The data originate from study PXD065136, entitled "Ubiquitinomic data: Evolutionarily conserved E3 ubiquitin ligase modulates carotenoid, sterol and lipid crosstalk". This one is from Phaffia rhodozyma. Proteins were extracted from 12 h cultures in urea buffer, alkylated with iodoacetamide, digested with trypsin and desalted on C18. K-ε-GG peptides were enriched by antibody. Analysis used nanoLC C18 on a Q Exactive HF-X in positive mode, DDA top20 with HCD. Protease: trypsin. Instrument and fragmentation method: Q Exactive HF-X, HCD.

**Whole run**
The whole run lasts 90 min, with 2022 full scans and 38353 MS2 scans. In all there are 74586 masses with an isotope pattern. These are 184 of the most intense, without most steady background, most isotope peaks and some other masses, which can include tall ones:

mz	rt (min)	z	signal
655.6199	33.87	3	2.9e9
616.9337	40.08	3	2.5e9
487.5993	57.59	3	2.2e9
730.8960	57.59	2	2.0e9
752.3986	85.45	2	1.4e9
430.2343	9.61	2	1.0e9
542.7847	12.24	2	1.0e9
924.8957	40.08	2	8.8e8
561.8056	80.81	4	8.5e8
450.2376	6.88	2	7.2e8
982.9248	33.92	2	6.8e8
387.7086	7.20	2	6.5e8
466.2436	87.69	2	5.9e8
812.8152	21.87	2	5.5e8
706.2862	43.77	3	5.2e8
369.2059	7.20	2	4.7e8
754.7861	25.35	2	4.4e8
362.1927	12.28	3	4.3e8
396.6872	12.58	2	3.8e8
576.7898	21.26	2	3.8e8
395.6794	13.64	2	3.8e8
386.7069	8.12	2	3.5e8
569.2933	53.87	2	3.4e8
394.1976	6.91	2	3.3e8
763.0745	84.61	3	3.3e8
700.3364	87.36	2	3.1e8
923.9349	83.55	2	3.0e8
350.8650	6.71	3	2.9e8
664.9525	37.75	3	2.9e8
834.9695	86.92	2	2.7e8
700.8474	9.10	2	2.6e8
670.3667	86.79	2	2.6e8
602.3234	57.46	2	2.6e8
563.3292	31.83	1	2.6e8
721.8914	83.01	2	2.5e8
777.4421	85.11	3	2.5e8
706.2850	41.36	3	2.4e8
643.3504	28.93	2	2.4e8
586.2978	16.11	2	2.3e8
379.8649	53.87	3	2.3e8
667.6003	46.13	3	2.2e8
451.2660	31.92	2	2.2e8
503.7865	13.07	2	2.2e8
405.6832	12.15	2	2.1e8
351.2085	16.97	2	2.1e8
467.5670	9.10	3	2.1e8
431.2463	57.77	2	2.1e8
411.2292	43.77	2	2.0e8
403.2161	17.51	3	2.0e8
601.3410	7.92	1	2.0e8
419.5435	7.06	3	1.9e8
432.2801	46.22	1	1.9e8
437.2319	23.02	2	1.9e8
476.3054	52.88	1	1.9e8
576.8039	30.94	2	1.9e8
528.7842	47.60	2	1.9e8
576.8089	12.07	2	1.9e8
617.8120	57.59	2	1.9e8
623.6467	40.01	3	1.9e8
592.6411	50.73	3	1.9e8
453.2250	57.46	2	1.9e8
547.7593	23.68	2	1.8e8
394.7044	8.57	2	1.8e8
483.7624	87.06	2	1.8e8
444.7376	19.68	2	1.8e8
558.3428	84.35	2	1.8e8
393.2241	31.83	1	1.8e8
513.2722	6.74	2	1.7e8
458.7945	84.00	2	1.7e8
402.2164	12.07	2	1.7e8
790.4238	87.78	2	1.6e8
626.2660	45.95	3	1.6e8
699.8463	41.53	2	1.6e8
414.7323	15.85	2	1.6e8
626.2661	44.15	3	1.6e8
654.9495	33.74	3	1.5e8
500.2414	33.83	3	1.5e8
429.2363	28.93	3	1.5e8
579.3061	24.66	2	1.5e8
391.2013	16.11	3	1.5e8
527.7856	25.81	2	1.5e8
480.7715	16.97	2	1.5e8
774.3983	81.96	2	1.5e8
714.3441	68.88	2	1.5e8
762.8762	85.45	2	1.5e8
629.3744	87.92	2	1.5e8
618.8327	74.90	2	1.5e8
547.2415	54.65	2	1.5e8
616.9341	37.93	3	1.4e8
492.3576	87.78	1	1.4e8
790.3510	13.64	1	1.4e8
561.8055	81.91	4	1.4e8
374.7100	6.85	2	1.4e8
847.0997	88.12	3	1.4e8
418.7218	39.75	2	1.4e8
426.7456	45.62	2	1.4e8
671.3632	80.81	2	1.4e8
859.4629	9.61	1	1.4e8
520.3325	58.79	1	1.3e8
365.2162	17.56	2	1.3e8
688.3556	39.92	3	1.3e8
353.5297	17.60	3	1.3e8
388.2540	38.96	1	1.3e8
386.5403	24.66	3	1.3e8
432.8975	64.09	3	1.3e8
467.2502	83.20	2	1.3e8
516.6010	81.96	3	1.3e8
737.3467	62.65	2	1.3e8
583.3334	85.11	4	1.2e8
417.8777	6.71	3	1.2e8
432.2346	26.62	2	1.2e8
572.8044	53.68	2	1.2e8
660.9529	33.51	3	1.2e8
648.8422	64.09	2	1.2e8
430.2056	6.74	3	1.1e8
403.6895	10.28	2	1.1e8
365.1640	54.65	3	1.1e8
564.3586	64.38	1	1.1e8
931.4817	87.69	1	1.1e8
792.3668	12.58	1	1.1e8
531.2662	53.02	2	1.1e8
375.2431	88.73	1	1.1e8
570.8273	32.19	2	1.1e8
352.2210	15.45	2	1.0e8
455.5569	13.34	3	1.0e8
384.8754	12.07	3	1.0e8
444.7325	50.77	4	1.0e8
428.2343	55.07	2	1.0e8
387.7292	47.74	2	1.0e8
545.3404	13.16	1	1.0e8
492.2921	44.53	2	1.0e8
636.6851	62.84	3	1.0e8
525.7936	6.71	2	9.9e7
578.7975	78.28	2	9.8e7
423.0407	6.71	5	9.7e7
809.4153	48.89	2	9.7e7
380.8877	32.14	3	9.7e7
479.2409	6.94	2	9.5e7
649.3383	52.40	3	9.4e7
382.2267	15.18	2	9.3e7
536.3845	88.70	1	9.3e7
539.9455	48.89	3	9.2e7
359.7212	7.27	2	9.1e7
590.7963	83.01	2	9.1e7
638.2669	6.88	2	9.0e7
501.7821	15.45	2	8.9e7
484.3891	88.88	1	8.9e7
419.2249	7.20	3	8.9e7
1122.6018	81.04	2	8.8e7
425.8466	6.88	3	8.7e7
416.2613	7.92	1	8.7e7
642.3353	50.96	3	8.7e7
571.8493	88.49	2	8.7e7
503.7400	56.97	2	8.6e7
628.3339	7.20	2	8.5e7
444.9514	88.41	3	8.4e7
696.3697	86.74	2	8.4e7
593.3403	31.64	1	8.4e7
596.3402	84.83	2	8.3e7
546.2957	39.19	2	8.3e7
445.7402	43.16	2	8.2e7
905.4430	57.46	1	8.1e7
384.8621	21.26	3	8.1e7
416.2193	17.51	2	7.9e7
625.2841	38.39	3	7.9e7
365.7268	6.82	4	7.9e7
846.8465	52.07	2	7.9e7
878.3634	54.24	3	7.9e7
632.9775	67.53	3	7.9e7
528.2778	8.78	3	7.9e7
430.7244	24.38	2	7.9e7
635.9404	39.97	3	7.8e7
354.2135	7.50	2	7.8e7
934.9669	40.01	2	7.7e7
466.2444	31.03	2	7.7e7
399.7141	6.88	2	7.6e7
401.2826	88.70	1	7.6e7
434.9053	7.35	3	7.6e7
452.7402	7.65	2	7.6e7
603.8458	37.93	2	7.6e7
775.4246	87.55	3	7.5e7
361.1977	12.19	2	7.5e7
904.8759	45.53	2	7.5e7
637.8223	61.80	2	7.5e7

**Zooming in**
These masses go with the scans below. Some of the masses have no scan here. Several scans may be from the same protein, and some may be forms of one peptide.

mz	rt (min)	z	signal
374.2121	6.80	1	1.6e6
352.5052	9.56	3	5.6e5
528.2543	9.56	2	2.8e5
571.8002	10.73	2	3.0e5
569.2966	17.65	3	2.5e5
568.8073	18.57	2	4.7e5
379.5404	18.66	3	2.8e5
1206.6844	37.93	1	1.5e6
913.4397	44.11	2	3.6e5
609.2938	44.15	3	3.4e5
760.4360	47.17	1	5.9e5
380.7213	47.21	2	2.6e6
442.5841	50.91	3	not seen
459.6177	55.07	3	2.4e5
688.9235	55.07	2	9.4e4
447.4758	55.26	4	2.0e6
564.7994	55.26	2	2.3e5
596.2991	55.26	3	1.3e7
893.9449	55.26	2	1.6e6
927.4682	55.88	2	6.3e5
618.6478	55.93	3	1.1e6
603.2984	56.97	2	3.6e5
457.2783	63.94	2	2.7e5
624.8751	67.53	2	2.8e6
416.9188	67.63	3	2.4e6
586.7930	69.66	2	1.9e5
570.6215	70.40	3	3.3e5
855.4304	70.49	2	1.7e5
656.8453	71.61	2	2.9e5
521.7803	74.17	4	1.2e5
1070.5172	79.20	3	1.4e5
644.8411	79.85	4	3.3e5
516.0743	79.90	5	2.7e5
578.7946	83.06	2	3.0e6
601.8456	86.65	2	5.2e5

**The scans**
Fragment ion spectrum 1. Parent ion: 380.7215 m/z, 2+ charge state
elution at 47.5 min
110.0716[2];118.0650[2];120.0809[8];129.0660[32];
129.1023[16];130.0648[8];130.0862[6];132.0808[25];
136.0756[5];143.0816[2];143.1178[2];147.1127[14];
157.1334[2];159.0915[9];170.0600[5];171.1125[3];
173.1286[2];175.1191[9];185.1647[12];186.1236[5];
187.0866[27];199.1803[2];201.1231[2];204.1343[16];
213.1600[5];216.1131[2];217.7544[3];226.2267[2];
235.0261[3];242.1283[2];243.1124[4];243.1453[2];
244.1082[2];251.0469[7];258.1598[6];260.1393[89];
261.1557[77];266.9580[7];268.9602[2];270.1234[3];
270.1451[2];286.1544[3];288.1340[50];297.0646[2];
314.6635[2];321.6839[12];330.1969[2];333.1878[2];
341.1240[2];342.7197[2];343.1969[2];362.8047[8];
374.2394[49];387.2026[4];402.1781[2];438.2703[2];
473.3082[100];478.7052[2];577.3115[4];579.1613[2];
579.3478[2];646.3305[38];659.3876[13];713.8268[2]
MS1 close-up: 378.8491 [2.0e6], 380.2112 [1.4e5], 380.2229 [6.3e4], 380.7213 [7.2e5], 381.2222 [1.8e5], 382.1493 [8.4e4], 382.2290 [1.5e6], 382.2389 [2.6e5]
Identified fragments:
ion	m/z
y1	147.11
y2	204.13
y3	261.16
y4	374.24
y5	473.31
y6	659.39
y6++	330.20
b2	288.13
b3	387.20
y1-H2O	129.10
y1-NH3	130.09
y2-H2O	186.12
y3-H2O	243.15
y6-NH3++	321.68
b2-H2O	270.12
a2	260.14
internal IG-CO	143.12
internal IG	171.11
internal VI-CO	185.16
internal VI	213.16
internal WV-CO	258.16
internal WV	286.15
imm W	159.09
Peptide call: TWVIGGK (0.99)
Protein: AP-2 complex subunit alpha (A0A0F7SRI5, Phaffia rhodozyma)

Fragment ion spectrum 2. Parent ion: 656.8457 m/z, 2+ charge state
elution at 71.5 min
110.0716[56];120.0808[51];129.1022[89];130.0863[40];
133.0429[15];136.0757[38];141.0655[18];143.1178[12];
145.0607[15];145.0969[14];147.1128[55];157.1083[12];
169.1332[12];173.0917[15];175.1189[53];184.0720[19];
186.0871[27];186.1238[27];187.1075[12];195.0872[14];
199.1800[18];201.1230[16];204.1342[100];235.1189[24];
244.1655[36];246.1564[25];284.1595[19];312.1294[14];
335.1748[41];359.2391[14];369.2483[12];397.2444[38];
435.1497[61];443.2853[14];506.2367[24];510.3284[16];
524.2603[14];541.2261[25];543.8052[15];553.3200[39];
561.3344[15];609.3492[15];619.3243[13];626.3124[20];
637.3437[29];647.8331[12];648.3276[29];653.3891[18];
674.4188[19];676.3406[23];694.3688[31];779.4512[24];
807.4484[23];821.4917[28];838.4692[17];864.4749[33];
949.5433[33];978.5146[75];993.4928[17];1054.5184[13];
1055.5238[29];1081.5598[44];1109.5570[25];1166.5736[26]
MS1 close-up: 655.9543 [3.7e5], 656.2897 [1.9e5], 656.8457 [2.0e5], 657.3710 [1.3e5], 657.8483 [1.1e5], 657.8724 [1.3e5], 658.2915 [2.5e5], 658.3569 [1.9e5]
Identified fragments:
ion	m/z
y1	147.11
y2	204.13
y3	335.17
y5	506.24
y6	619.32
y7	676.34
b4	524.26
b5	637.34
b6	694.37
b7	807.45
b8	864.47
b9	978.51
b10	1109.56
b11	1166.57
y1-H2O	129.10
y1-NH3	130.09
y2-H2O	186.12
y2-NH3	187.11
a5	609.35
a7	779.45
a10	1081.56
prec-H2O++	647.83
prec-NH3++	648.33
imm F	120.08
imm Y	136.08
Peptide call: RYGFIGLGNMGK (0.99)
Protein: Related to 2-hydroxy-3-oxopropionate reductase (A0A0F7SP91, Phaffia rhodozyma)
Probable second peptide in the scan: GGAGSGGGSC[+57.0215]YGC[+57.0215]GQVGHLAR, charge 3, m/z 655.62; its peaks: y1 175.12, b3 186.09, y2 246.16, y3 359.24, y5 553.32, y10 1054.52

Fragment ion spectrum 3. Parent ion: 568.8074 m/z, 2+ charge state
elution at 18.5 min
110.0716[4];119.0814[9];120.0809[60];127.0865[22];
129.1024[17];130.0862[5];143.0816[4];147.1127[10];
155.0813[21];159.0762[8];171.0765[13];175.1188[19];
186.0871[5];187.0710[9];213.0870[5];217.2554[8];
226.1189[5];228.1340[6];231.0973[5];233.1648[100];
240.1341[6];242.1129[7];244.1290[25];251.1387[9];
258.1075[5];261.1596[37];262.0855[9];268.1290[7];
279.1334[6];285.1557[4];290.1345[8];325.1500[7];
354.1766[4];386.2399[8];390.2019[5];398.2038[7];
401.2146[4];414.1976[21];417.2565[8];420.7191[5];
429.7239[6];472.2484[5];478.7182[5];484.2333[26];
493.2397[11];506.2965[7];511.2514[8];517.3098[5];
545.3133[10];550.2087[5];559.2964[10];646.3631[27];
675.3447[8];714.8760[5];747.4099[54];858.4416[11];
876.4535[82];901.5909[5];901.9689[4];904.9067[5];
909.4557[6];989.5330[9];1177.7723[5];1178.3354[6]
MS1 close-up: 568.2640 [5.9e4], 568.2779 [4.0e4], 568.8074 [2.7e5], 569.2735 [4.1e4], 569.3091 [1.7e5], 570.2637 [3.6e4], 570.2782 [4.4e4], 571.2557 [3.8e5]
Identified fragments:
ion	m/z
y1	175.12
y2	417.26
y3	545.31
y4	646.36
y5	747.41
y6	876.45
y7	989.53
b2	261.16
b3	390.20
y6-H2O	858.44
y6-H2O++	429.72
a2	233.16
internal ET-H2O	213.09
internal ET	231.10
internal TQK[+114.0429]	472.25
imm F	120.08
Peptide call: FLETTQK[+114.0429]R (0.99)
Protein: Related to 2-hydroxy-3-oxopropionate reductase (A0A0F7SP91, Phaffia rhodozyma)

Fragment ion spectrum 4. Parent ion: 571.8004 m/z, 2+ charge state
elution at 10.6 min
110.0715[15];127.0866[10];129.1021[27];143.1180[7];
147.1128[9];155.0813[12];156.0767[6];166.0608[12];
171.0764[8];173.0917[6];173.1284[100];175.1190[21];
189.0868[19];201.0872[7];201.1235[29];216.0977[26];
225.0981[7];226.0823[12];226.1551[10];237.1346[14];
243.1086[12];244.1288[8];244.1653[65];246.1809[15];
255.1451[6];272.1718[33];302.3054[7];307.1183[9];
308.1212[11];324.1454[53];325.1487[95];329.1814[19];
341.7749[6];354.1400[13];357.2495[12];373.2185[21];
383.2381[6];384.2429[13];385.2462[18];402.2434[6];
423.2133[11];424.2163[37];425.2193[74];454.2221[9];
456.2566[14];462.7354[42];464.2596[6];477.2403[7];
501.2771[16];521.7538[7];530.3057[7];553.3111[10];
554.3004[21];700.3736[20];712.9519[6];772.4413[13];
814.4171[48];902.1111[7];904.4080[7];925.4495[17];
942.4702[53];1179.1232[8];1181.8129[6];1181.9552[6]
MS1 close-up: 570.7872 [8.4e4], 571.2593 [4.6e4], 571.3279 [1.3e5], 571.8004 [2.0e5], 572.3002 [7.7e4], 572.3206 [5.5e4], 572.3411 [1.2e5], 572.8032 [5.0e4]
Identified fragments:
ion	m/z
y1	175.12
y2	272.17
y3	373.22
y4	501.28
y6	700.37
y7	814.42
y8	942.47
b2	201.12
b3	329.18
y2-NH3	255.15
y5-H2O	554.30
y8-NH3	925.45
y8-H2O++	462.74
a2	173.13
internal QN	243.11
Peptide call: TVQNQAQTPR (0.99)
Protein: Ypt/Rab-specific GTPase-activating protein GYP6 (A0A0F7SRF1, Phaffia rhodozyma)

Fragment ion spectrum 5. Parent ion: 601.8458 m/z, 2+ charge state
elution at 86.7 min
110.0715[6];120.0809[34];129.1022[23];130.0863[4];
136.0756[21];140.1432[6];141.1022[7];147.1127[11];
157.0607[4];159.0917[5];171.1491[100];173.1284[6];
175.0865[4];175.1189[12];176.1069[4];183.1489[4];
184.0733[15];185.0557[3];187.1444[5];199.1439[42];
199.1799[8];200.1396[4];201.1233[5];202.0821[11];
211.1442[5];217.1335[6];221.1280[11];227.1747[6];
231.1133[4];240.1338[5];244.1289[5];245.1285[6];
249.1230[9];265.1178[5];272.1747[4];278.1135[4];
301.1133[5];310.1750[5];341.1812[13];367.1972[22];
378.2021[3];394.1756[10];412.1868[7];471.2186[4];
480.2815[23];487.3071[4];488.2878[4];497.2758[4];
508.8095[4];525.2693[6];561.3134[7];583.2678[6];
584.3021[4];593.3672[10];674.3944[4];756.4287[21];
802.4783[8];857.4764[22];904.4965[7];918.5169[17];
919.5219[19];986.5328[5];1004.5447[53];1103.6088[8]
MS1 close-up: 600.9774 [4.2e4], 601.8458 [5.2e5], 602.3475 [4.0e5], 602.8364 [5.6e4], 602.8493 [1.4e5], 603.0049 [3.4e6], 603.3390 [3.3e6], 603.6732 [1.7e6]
Identified fragments:
ion	m/z
y1	147.11
y2	310.18
y3	367.20
y4	480.28
y5	593.37
y6	756.43
y7	857.48
y8	1004.54
y9	1103.61
b2	199.14
y1-H2O	129.10
y1-NH3	130.09
y8-H2O	986.53
a2	171.15
internal IL-CO	199.18
internal FT-CO	221.13
internal IL	227.17
internal FT-H2O	231.11
internal FT	249.12
internal TY	265.12
internal TYI	378.20
internal FTY-H2O	394.18
internal FTY	412.19
internal FTYI	525.27
imm F	120.08
imm Y	136.08
Peptide call: VVFTYILGYK (0.99)
Protein: AP-2 complex subunit alpha (A0A0F7SRI5, Phaffia rhodozyma)

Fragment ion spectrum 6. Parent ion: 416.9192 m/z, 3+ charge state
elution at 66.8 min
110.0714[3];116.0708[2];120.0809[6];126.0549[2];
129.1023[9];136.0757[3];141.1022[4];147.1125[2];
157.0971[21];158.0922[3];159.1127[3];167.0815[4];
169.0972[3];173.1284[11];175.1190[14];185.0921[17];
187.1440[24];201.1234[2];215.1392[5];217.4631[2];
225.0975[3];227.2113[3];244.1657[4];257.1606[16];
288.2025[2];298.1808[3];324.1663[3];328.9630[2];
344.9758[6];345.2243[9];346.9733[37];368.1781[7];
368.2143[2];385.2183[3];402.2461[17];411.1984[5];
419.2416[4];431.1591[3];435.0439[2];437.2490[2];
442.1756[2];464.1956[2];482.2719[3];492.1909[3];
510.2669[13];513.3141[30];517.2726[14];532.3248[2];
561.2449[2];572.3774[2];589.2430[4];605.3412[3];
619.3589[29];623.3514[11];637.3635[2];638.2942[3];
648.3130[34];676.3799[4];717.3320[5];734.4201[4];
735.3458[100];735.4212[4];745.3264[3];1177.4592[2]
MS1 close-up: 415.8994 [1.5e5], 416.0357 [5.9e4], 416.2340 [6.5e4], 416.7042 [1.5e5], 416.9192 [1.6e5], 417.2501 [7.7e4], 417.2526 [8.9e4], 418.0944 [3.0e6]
Identified fragments:
ion	m/z
y1	175.12
y3	345.22
y5	513.31
y5++	257.16
b4	411.20
b5	510.27
b6	623.35
y1-NH3	158.09
b2-H2O	169.10
b6-H2O	605.34
a2	159.11
a5	482.27
internal VSH	324.17
internal SHVL	437.25
imm H	110.07
Peptide call: SVSHVLIPALGR (0.98)
Protein: Related to 2-hydroxy-3-oxopropionate reductase (A0A0F7SP91, Phaffia rhodozyma)

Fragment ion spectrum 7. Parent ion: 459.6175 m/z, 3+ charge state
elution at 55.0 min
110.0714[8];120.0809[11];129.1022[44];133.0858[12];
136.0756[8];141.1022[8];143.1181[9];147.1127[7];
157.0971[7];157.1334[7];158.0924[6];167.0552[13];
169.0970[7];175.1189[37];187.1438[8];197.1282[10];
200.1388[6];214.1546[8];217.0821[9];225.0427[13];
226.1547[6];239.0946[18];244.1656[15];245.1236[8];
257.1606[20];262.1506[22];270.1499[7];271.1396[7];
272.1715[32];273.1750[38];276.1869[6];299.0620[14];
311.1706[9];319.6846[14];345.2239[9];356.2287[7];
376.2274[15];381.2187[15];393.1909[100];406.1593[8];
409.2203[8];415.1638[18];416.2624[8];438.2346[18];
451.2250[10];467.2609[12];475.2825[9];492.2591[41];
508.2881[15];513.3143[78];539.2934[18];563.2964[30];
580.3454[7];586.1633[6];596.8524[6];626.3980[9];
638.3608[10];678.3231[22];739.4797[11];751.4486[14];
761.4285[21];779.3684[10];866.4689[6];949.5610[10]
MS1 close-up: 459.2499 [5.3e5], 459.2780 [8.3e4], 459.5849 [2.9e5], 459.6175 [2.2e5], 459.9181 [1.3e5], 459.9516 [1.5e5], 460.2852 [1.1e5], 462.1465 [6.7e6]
Relative to scan 6, this peptide measures about 128.09 Da heavier. The peaks in common include scan 6's y1, y3, y5 and y5++. Moved by the same mass: scan 6's b4 to 539.29 (b5 here), b5 to 638.36 (b6 here), b6 to 751.45 (b7 here).
Identified fragments:
ion	m/z
y1	175.12
y3	345.22
y4	416.26
y5	513.31
y5++	257.16
y6	626.40
y7	739.48
b5	539.29
b5++	270.15
b6	638.36
b6++	319.68
b7	751.45
b7++	376.23
y1-NH3	158.09
b6-NH3++	311.17
imm H	110.07
Peptide call: KSVSHVLIPALGR (0.99)
Protein: Related to 2-hydroxy-3-oxopropionate reductase (A0A0F7SP91, Phaffia rhodozyma)

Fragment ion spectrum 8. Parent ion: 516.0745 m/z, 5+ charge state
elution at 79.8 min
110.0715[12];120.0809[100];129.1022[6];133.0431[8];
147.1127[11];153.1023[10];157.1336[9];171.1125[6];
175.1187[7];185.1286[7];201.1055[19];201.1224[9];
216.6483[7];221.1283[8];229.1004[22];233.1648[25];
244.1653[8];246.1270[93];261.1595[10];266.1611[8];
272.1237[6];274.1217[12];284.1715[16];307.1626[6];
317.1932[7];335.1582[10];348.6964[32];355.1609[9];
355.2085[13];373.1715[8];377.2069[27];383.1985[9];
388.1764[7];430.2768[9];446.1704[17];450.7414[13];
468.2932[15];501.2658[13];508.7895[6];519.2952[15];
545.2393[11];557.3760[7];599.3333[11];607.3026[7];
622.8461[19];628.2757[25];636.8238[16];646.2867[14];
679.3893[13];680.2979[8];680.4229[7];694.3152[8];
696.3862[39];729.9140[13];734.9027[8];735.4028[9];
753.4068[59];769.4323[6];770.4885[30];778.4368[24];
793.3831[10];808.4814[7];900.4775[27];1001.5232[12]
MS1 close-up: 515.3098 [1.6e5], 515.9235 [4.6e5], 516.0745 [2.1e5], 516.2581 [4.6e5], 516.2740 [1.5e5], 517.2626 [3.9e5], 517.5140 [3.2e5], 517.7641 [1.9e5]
Identified fragments:
ion	m/z
y1	175.12
y3	317.19
y4	430.28
y6	680.42
y7	808.48
y9++	508.79
y11++	622.85
y12++	679.39
y13++	729.91
y14++	778.44
y14+++	519.30
b2	185.13
b6	694.32
b7	793.38
y14-H2O++	769.43
a2	157.13
imm H	110.07
Peptide call: LAEEHNVPMPTIDLAHQHLIAAR (0.99)
Protein: Related to 2-hydroxy-3-oxopropionate reductase (A0A0F7SP91, Phaffia rhodozyma)
Probable second peptide in the scan: C[+57.0215]IGDVTFGPMLAHK, charge 3, m/z 515.92; its peaks: y1 147.11, b2 274.12, y2 284.17, y3 355.21, b4 446.17, y4 468.29, b5 545.24, y5 599.33, b6 646.29, y6 696.39, y7 753.41, y8 900.48, y9 1001.52

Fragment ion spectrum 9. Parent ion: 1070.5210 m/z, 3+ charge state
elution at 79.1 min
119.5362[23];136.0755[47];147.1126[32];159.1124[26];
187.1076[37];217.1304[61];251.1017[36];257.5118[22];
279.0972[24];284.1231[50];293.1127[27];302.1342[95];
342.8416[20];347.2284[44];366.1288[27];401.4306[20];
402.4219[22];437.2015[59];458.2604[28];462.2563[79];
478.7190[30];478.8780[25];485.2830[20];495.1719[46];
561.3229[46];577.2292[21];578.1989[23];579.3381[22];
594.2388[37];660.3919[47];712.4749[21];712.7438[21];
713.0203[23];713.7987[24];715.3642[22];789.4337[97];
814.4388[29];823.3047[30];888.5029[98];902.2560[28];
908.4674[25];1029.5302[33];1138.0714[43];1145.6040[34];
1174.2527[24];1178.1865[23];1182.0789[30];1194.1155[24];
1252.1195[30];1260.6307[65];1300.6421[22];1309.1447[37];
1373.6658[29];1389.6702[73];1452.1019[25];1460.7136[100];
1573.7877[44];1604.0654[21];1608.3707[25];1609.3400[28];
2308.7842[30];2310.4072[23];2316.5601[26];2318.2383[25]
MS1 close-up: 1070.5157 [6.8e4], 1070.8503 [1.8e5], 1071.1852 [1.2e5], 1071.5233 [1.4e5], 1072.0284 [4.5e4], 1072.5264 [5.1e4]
Identified fragments: no assignments
Peptide call: no reliable match

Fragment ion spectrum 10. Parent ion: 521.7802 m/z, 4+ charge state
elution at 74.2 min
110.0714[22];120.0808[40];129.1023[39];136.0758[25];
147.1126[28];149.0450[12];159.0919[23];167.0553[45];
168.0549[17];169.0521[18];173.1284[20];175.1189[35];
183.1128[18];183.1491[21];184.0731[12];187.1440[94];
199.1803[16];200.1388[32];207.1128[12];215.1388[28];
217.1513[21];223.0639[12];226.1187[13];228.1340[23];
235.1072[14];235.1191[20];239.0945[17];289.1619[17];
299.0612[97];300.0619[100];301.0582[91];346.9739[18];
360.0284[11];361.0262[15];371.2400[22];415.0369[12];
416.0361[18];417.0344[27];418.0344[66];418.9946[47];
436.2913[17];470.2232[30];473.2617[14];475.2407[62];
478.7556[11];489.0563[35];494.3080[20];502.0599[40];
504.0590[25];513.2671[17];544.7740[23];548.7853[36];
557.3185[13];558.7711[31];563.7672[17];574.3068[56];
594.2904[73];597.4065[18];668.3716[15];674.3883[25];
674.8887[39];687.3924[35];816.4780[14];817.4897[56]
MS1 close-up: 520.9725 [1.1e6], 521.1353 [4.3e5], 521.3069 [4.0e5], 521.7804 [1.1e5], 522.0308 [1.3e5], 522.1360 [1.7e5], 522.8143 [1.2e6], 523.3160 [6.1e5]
Identified fragments:
ion	m/z
y1	175.12
y2	289.16
y3	475.24
y4	574.31
y5	687.39
b9++	478.76
b10++	558.77
b11++	594.29
imm H	110.07
imm W	159.09
Peptide call: LAVHVHNQGC[+57.0215]APLLVWNR (0.90)
Protein: Related to 2-hydroxy-3-oxopropionate reductase (A0A0F7SP91, Phaffia rhodozyma)

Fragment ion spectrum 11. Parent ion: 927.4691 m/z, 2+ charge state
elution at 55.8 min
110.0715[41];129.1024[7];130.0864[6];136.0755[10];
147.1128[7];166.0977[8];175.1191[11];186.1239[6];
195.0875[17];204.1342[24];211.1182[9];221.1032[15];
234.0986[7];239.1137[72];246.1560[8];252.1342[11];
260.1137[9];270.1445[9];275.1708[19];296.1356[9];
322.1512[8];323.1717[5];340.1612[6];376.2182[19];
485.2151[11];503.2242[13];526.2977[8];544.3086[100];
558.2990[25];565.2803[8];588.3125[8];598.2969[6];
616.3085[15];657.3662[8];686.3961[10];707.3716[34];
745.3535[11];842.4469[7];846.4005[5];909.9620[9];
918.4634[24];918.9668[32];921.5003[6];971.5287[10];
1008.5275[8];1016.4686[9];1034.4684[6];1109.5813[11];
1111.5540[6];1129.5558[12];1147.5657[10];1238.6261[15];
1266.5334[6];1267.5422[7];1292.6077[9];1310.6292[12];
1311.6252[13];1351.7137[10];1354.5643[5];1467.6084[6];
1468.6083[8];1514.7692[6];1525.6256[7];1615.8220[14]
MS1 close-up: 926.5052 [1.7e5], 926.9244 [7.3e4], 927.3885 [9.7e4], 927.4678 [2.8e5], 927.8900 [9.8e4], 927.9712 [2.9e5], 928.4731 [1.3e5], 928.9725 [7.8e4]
Identified fragments:
ion	m/z
y1	147.11
y2	204.13
y3	275.17
y4	376.22
y6	544.31
y7	707.37
y9	921.50
y10	1008.53
y11	1109.58
y12	1238.63
y13	1351.71
y14	1514.77
y15	1615.82
b2	239.11
b3	340.16
b4	503.22
b5	616.31
b6	745.35
b7	846.40
b9	1034.47
b10	1147.57
b11	1310.63
y1-H2O	129.10
y1-NH3	130.09
y2-H2O	186.12
y6-H2O	526.30
b2-H2O	221.10
b3-H2O	322.15
b4-H2O	485.22
b5-H2O	598.30
b9-H2O	1016.47
b10-H2O	1129.56
b10-H2O++	565.28
b11-H2O	1292.61
a2	211.12
a5	588.31
prec-H2O++	918.46
internal PAT-H2O	252.13
internal PAT	270.14
imm H	110.07
imm Y	136.08
prec-H2O++ isotope	918.97
b11 isotope	1311.63
Peptide call: HTTYIETSTIYPATAGK (0.99)
Protein: Related to 2-hydroxy-3-oxopropionate reductase (A0A0F7SP91, Phaffia rhodozyma)

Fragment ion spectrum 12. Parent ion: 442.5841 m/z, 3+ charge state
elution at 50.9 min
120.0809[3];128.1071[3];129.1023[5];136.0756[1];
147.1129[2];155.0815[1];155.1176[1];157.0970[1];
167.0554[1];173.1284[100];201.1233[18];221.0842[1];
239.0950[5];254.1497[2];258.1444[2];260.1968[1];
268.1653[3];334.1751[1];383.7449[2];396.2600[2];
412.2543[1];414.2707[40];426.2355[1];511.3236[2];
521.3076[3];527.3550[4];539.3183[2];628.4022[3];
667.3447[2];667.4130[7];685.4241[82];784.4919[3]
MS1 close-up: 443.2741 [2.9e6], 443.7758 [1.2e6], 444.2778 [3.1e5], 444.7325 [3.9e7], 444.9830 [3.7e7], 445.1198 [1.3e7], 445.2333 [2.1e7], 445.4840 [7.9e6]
Identified fragments: no assignments
Peptide call: no peptide assigned
Seems to contain ions of: TVGTLPGLK, charge 2, m/z 443.27; its peaks: y1 147.11, b2 201.12, b3 258.14, y2 260.20, y4 414.27, y5 527.36, y6 628.40, y7 685.42, y8 784.49

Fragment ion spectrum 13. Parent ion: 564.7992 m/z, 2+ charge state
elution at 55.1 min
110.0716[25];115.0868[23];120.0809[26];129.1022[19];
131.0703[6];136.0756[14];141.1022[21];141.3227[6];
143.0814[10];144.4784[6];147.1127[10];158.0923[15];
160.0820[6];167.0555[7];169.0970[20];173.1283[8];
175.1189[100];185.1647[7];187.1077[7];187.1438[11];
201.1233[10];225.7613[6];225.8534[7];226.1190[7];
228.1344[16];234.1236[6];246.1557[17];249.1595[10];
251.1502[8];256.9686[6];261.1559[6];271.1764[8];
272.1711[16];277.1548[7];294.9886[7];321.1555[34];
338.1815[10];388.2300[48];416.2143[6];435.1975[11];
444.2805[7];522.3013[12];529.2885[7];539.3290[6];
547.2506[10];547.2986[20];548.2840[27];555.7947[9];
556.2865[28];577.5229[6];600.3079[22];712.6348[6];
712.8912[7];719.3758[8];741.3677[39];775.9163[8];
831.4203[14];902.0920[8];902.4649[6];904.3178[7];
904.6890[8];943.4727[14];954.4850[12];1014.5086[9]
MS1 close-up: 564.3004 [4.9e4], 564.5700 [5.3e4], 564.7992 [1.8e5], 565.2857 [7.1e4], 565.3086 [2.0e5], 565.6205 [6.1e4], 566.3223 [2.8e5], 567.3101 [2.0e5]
Identified fragments:
ion	m/z
y1	175.12
y2	246.16
y4	388.23
y6	600.31
b2	169.10
b5	529.29
b7	741.37
b10	954.49
y1-NH3	158.09
y9-NH3	943.47
y10-NH3	1014.51
a2	141.10
prec-H2O++	555.79
prec-NH3++	556.29
internal AA-CO	115.09
internal AA	143.08
imm F	120.08
Peptide call: PAFGRPDAAAR (0.99)
Protein: Related to 2-hydroxy-3-oxopropionate reductase (A0A0F7SP91, Phaffia rhodozyma)

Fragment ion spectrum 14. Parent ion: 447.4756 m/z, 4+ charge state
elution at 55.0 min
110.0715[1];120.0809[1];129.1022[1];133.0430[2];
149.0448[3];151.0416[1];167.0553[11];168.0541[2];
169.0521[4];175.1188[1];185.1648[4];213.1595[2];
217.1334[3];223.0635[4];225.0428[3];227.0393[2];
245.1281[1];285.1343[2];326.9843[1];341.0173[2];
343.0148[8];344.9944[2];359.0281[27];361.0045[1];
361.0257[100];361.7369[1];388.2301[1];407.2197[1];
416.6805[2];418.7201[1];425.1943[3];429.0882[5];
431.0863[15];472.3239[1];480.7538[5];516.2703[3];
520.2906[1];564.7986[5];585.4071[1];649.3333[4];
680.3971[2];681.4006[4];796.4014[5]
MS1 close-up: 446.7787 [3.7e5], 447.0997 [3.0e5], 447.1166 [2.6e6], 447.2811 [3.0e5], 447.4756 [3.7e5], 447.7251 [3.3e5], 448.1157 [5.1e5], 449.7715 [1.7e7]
Identified fragments:
ion	m/z
y1	175.12
y4	388.23
y8++	407.22
y9++	480.75
y10++	516.27
y11++	564.80
b2	285.13
y8-NH3	796.40
imm H	110.07
imm F	120.08
imm C(cam)	133.04
Peptide call: HFLTC[+57.0215]PAFGRPDAAAR (0.90)
Protein: Related to 2-hydroxy-3-oxopropionate reductase (A0A0F7SP91, Phaffia rhodozyma)

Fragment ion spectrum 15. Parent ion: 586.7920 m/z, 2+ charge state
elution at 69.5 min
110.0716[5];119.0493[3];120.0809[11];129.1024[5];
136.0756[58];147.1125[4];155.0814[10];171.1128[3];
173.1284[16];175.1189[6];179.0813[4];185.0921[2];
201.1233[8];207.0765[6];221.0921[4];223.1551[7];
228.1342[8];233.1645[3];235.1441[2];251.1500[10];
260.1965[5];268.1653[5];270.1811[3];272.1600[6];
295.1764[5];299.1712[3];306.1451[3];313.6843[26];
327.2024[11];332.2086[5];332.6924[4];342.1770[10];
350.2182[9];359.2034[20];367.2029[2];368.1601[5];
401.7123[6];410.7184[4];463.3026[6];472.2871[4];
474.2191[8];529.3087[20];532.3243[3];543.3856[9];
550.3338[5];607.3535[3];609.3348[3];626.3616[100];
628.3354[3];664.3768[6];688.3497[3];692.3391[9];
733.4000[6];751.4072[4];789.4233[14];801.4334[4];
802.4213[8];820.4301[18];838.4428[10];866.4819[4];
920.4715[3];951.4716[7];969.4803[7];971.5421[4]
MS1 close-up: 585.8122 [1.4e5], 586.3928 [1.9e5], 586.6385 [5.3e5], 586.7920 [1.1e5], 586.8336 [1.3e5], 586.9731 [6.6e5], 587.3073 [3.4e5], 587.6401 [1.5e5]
Identified fragments:
ion	m/z
y1	147.11
y7	692.34
b2	221.09
b3	368.16
y1-H2O	129.10
imm F	120.08
imm Y	136.08
Peptide call: YGFIGLGNM[+15.9949]GK (0.90)
Protein: Related to 2-hydroxy-3-oxopropionate reductase (A0A0F7SP91, Phaffia rhodozyma)

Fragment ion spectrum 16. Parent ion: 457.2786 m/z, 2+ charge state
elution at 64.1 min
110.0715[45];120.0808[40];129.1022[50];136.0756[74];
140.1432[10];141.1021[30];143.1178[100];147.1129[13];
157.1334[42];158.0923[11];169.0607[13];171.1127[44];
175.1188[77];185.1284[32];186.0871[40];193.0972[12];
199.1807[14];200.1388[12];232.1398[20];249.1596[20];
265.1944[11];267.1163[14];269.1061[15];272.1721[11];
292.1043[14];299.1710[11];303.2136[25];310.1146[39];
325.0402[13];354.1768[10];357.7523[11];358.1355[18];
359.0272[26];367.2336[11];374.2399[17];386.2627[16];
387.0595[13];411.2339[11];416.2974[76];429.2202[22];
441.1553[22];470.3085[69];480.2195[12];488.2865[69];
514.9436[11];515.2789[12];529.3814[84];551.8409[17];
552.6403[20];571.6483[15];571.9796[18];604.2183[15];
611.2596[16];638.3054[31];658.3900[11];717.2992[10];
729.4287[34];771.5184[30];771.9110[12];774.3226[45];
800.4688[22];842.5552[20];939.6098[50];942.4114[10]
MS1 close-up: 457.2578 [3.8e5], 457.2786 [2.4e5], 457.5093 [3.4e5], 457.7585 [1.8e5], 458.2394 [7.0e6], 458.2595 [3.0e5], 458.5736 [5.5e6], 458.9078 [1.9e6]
Identified fragments:
ion	m/z
y1	147.11
y4	488.29
y6	658.39
y7	729.43
y8	800.47
b2	185.13
y1-H2O	129.10
a2	157.13
imm F	120.08
Peptide call: IAAGLPPFK (0.99)
Protein: Related to 2-hydroxy-3-oxopropionate reductase (A0A0F7SP91, Phaffia rhodozyma)

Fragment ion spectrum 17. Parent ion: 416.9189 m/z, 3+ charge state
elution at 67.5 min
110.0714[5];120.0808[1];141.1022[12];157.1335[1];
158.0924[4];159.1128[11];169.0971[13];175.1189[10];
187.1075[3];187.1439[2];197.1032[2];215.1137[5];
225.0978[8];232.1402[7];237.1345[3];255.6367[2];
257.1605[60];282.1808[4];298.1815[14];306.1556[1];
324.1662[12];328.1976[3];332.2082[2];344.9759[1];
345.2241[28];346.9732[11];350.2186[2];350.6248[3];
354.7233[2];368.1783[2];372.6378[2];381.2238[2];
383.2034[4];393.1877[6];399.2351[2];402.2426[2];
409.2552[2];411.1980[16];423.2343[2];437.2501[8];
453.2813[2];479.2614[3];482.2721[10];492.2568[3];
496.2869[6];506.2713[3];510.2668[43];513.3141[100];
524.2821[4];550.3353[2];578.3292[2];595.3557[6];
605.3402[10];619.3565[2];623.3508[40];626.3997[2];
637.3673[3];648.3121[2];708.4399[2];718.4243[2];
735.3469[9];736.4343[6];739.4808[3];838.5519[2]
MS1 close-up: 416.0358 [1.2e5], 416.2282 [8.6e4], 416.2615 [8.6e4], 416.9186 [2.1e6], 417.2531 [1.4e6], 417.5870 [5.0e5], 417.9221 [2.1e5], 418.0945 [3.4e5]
Same precursor as scan 6. The peaks in common include scan 6's b4, b5, b6, y1, y3, y5 and y5++.
Identified fragments:
ion	m/z
y1	175.12
y2	232.14
y3	345.22
y5	513.31
y5++	257.16
y6	626.40
y7	739.48
y8	838.55
b2	187.11
b4	411.20
b5	510.27
b5++	255.64
b6	623.35
b7	736.43
y1-NH3	158.09
y2-NH3	215.11
y3-NH3	328.20
y4-NH3	399.24
y5-NH3	496.29
b2-H2O	169.10
b4-H2O	393.19
b5-H2O	492.26
b6-H2O	605.34
b7-H2O	718.42
a2	159.11
a4	383.20
a5	482.27
a6	595.36
a7	708.44
internal SH-CO	197.10
internal SH	225.10
internal HV	237.13
internal IPA	282.18
internal VSH-H2O	306.16
internal VSH	324.17
internal HVL	350.22
internal VSHV	423.23
internal SHVL	437.25
imm H	110.07
Peptide call: SVSHVLIPALGR (0.90); alternatively SVHSVLIPALGR (0.05)
Two adjacent residues could be the other way round.
Protein: Related to 2-hydroxy-3-oxopropionate reductase (A0A0F7SP91, Phaffia rhodozyma)

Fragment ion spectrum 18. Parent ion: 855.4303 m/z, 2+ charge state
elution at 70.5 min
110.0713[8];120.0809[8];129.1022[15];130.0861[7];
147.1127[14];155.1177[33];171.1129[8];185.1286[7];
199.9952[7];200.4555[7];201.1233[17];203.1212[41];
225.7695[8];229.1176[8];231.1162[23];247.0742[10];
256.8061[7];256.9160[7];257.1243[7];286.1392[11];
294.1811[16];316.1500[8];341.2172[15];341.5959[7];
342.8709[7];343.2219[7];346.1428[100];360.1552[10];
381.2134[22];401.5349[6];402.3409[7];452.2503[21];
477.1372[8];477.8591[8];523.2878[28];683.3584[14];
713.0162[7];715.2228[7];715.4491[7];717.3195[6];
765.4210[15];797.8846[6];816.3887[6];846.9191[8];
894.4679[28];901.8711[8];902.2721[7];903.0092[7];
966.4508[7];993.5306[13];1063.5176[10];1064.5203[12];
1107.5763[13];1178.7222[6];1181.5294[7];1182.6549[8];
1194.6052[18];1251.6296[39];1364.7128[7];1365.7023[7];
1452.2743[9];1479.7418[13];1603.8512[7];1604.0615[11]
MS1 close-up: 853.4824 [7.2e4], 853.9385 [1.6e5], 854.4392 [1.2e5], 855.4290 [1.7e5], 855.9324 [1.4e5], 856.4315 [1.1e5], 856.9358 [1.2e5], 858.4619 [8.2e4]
Identified fragments:
ion	m/z
y1	147.11
y2	294.18
y3	381.21
y4	452.25
y5	523.29
y6	765.42
y7	894.47
y8	993.53
y9	1107.58
y10	1194.61
y11	1251.63
y12	1364.71
y13	1479.74
b2	231.12
b3	346.14
b7	717.32
b8	816.39
y1-H2O	129.10
y1-NH3	130.09
a2	203.12
prec-NH3++	846.92
internal LG	171.11
internal DL-CO	201.12
internal DL	229.12
internal MD	247.07
internal DLG	286.14
internal MDL	360.16
imm F	120.08
Peptide call: VMDLGSNVEK[+114.0429]AASFK (0.99)
Protein: Related to 2-hydroxy-3-oxopropionate reductase (A0A0F7SP91, Phaffia rhodozyma)

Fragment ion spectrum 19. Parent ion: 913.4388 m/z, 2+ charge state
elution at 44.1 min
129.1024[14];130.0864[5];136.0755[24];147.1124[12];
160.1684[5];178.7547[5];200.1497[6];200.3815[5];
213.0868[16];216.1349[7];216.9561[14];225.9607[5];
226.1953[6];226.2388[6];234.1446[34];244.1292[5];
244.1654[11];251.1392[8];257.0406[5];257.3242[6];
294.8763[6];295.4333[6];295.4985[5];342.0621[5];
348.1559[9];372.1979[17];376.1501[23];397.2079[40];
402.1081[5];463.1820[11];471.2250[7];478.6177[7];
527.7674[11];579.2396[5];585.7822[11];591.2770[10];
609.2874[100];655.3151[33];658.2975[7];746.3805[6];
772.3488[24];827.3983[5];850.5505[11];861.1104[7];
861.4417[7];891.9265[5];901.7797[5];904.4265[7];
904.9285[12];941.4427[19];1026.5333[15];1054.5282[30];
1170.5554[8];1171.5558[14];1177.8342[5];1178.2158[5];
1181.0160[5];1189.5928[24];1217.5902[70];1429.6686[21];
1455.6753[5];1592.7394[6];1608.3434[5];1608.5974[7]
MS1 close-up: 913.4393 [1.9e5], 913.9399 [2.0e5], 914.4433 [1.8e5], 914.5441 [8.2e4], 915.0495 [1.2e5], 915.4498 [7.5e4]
Identified fragments:
ion	m/z
y1	147.11
y2	234.14
y3	397.21
y5	609.29
y6	772.35
y10	1171.56
b3	372.20
b6	655.32
b8	827.40
b9	941.44
b9++	471.23
b10	1054.53
b10++	527.77
b11	1217.59
b13	1429.67
b14	1592.74
y1-H2O	129.10
y1-NH3	130.09
y2-H2O	216.13
y5-H2O	591.28
a10	1026.53
a11	1189.59
prec-H2O++	904.43
prec-NH3++	904.93
internal PD	213.09
internal YPD	376.15
internal PDYS	463.18
imm Y	136.08
Peptide call: TNRPADTANIYPDYSK (0.99)
Protein: Ubiquitin carboxyl-terminal hydrolase-like domain (A0A0F7SM61, Phaffia rhodozyma)

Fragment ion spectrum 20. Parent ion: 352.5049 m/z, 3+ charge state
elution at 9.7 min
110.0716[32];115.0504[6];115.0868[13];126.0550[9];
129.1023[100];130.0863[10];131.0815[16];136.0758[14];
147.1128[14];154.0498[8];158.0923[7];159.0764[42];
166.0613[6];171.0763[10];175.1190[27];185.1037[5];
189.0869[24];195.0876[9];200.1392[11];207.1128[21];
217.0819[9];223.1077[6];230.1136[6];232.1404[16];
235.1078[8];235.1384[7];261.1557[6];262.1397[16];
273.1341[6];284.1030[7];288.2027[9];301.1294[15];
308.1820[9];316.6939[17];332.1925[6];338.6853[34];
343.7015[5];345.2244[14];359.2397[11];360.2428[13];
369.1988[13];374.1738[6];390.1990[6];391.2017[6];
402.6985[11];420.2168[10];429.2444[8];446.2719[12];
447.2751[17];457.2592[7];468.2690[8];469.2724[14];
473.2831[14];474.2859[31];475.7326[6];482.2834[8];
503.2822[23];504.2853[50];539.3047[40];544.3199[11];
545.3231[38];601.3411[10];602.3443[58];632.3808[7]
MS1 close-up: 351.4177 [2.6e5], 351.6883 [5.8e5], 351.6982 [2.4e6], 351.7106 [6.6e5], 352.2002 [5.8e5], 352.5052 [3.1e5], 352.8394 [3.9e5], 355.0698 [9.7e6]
Identified fragments:
ion	m/z
y1	175.12
y2	232.14
y3	345.22
y4	482.28
y5	539.30
y6++	338.69
y7++	420.22
b2	217.08
y1-NH3	158.09
y8-H2O++	475.73
a2	189.09
imm H	110.07
imm Y	136.08
Peptide call: SEYHGHLGR (0.99)
Protein: AP-2 complex subunit alpha (A0A0F7SRI5, Phaffia rhodozyma)

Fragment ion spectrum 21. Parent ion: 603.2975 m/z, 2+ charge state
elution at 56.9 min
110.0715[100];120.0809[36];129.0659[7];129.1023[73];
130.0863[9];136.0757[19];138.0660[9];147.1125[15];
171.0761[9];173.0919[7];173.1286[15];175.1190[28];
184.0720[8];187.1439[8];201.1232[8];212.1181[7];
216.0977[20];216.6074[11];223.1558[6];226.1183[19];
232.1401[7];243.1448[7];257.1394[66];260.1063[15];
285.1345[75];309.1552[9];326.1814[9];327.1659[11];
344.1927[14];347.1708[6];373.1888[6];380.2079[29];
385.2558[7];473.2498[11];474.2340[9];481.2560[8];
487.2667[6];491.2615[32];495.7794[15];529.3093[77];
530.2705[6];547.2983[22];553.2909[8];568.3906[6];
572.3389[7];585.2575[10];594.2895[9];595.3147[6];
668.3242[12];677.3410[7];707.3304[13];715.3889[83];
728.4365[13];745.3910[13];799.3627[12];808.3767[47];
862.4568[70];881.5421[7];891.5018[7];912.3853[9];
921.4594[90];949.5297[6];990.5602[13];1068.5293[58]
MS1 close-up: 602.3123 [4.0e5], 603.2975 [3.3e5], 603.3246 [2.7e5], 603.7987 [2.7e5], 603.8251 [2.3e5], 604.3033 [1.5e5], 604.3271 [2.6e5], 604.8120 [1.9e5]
Identified fragments:
ion	m/z
y1	175.12
y2	232.14
y5	547.30
y6	707.33
y7	808.38
y8	921.46
y9	1068.53
b2	285.13
y5-NH3	530.27
b3-H2O	380.21
b4-H2O	481.26
a2	257.14
prec-H2O++	594.29
internal PAFG	373.19
imm H	110.07
imm F	120.08
Peptide call: HFLTC[+57.0215]PAFGR (0.99)
Protein: Related to 2-hydroxy-3-oxopropionate reductase (A0A0F7SP91, Phaffia rhodozyma)

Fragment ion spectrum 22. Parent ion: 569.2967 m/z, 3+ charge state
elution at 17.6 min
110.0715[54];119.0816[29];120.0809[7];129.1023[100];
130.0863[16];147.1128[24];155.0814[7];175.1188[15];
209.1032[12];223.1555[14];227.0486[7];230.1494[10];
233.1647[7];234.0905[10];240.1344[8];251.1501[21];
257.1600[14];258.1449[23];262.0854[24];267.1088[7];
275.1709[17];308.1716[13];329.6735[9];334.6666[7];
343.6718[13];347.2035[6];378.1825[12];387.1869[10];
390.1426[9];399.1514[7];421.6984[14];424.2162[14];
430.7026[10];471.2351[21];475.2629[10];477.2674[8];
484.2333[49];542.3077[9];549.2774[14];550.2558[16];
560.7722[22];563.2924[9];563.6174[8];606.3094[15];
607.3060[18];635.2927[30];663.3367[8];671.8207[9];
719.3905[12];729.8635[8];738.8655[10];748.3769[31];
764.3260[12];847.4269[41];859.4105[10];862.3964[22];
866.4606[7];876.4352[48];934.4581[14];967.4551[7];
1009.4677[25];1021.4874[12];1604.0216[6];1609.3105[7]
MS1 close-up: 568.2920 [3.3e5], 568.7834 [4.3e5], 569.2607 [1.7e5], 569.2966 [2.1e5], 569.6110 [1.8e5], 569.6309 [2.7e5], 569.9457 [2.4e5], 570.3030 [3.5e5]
Identified fragments:
ion	m/z
y1	147.11
y2	275.17
y4	477.27
y5	606.31
y6	719.39
y7	866.46
y12++	738.87
b2	230.15
y1-H2O	129.10
y1-NH3	130.09
y2-H2O	257.16
y2-NH3	258.14
y12-H2O++	729.86
prec-H2O+++	563.29
prec-NH3+++	563.62
imm H	110.07
imm F	120.08
Peptide call: TKEHTDKFLETTQK (0.99)
Protein: Related to 2-hydroxy-3-oxopropionate reductase (A0A0F7SP91, Phaffia rhodozyma)
Probable second peptide in the scan: TC[+57.0215]QLC[+57.0215]QTAR, charge 2, m/z 569.26; its peaks: y1 175.12, b2 262.09, y3 347.20, b3 390.14, y4 475.26, y5 635.29, y6 748.38, y7 876.44

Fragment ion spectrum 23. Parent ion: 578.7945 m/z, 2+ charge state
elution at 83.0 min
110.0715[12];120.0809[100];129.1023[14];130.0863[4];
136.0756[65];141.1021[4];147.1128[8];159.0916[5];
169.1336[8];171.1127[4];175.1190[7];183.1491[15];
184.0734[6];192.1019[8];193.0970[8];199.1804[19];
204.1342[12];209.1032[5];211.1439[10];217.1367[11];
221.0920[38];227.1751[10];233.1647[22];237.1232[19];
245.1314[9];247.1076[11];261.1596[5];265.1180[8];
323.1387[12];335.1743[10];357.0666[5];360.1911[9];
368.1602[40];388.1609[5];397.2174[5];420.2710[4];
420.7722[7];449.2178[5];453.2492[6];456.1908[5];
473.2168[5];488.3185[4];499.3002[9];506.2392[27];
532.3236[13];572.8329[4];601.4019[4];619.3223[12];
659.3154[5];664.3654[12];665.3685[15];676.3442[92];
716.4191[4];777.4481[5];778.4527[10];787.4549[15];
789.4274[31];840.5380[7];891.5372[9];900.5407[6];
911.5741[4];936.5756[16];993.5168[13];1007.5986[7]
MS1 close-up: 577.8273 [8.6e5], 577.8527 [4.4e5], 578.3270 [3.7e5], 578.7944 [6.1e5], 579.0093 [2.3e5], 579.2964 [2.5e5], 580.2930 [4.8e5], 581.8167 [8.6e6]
Relative to scan 15, this peptide measures about 16.00 Da lighter. The peaks in common include scan 15's b2, b3 and y1. Shifted by that mass: scan 15's y7 to 676.34.
Identified fragments:
ion	m/z
y1	147.11
y2	204.13
y3	335.17
y4	449.22
y5	506.24
y6	619.32
y7	676.34
y8	789.43
y10	993.52
b2	221.09
b3	368.16
y1-H2O	129.10
y1-NH3	130.09
y7-NH3	659.32
a2	193.10
internal IG	171.11
internal FI-CO	233.16
internal FI	261.16
imm F	120.08
imm Y	136.08
Peptide call: YGFIGLGNMGK (0.99)
Protein: Related to 2-hydroxy-3-oxopropionate reductase (A0A0F7SP91, Phaffia rhodozyma)

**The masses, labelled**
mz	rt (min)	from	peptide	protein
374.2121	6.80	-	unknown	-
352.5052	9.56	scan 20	SEYHGHLGR	AP-2 complex subunit alpha (A0A0F7SRI5)
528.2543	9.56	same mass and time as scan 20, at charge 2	SEYHGHLGR	AP-2 complex subunit alpha (A0A0F7SRI5)
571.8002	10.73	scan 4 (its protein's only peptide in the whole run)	TVQNQAQTPR	Ypt/Rab-specific GTPase-activating protein GYP6 (A0A0F7SRF1) (rests on one peptide)
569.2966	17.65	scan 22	TKEHTDKFLETTQK	Related to 2-hydroxy-3-oxopropionate reductase (A0A0F7SP91)
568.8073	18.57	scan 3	FLETTQK[+114.0429]R	Related to 2-hydroxy-3-oxopropionate reductase (A0A0F7SP91)
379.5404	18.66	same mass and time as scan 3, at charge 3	FLETTQK[+114.0429]R	Related to 2-hydroxy-3-oxopropionate reductase (A0A0F7SP91)
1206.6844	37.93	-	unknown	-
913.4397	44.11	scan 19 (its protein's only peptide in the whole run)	TNRPADTANIYPDYSK	Ubiquitin carboxyl-terminal hydrolase-like domain (A0A0F7SM61) (rests on one peptide)
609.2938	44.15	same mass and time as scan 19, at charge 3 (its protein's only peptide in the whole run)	TNRPADTANIYPDYSK	Ubiquitin carboxyl-terminal hydrolase-like domain (A0A0F7SM61) (rests on one peptide)
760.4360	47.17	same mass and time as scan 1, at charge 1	TWVIGGK	AP-2 complex subunit alpha (A0A0F7SRI5)
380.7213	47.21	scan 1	TWVIGGK	AP-2 complex subunit alpha (A0A0F7SRI5)
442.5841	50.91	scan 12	unknown	-
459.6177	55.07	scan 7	KSVSHVLIPALGR	Related to 2-hydroxy-3-oxopropionate reductase (A0A0F7SP91)
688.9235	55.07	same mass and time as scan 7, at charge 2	KSVSHVLIPALGR	Related to 2-hydroxy-3-oxopropionate reductase (A0A0F7SP91)
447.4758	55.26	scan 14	HFLTC[+57.0215]PAFGRPDAAAR	Related to 2-hydroxy-3-oxopropionate reductase (A0A0F7SP91)
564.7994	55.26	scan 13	PAFGRPDAAAR	Related to 2-hydroxy-3-oxopropionate reductase (A0A0F7SP91)
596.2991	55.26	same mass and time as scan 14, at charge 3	HFLTC[+57.0215]PAFGRPDAAAR	Related to 2-hydroxy-3-oxopropionate reductase (A0A0F7SP91)
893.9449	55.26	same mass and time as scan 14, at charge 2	HFLTC[+57.0215]PAFGRPDAAAR	Related to 2-hydroxy-3-oxopropionate reductase (A0A0F7SP91)
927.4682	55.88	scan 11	HTTYIETSTIYPATAGK	Related to 2-hydroxy-3-oxopropionate reductase (A0A0F7SP91)
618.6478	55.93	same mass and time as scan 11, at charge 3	HTTYIETSTIYPATAGK	Related to 2-hydroxy-3-oxopropionate reductase (A0A0F7SP91)
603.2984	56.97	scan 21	HFLTC[+57.0215]PAFGR	Related to 2-hydroxy-3-oxopropionate reductase (A0A0F7SP91)
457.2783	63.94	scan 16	IAAGLPPFK	Related to 2-hydroxy-3-oxopropionate reductase (A0A0F7SP91)
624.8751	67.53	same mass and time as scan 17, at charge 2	SVSHVLIPALGR	Related to 2-hydroxy-3-oxopropionate reductase (A0A0F7SP91)
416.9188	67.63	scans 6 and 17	SVSHVLIPALGR	Related to 2-hydroxy-3-oxopropionate reductase (A0A0F7SP91)
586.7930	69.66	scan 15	YGFIGLGNM[+15.9949]GK	Related to 2-hydroxy-3-oxopropionate reductase (A0A0F7SP91)
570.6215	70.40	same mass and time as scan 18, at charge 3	VMDLGSNVEK[+114.0429]AASFK	Related to 2-hydroxy-3-oxopropionate reductase (A0A0F7SP91)
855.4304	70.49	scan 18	VMDLGSNVEK[+114.0429]AASFK	Related to 2-hydroxy-3-oxopropionate reductase (A0A0F7SP91)
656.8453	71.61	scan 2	RYGFIGLGNMGK	Related to 2-hydroxy-3-oxopropionate reductase (A0A0F7SP91)
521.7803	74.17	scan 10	LAVHVHNQGC[+57.0215]APLLVWNR	Related to 2-hydroxy-3-oxopropionate reductase (A0A0F7SP91)
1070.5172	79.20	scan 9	unknown	-
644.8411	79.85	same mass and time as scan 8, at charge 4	LAEEHNVPMPTIDLAHQHLIAAR	Related to 2-hydroxy-3-oxopropionate reductase (A0A0F7SP91)
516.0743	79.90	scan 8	LAEEHNVPMPTIDLAHQHLIAAR	Related to 2-hydroxy-3-oxopropionate reductase (A0A0F7SP91)
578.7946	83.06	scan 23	YGFIGLGNMGK	Related to 2-hydroxy-3-oxopropionate reductase (A0A0F7SP91)
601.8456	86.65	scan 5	VVFTYILGYK	AP-2 complex subunit alpha (A0A0F7SRI5)

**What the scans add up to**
- Scans 1, 5 and 20: 3 peptides of AP-2 complex subunit alpha (A0A0F7SRI5, Phaffia rhodozyma). These scans cover residues 56-65, 617-623 and 788-796 of its 1008 residues.
- Scans 2, 3, 6, 7, 8, 10, 11, 13, 14, 15, 16, 17, 18, 21, 22 and 23: 14 peptides of Related to 2-hydroxy-3-oxopropionate reductase (A0A0F7SP91, Phaffia rhodozyma). These scans cover residues 44-55, 61-93, 145-161, 173-188, 203-215, 217-231, 308-330 and 348-356 of its 366 residues.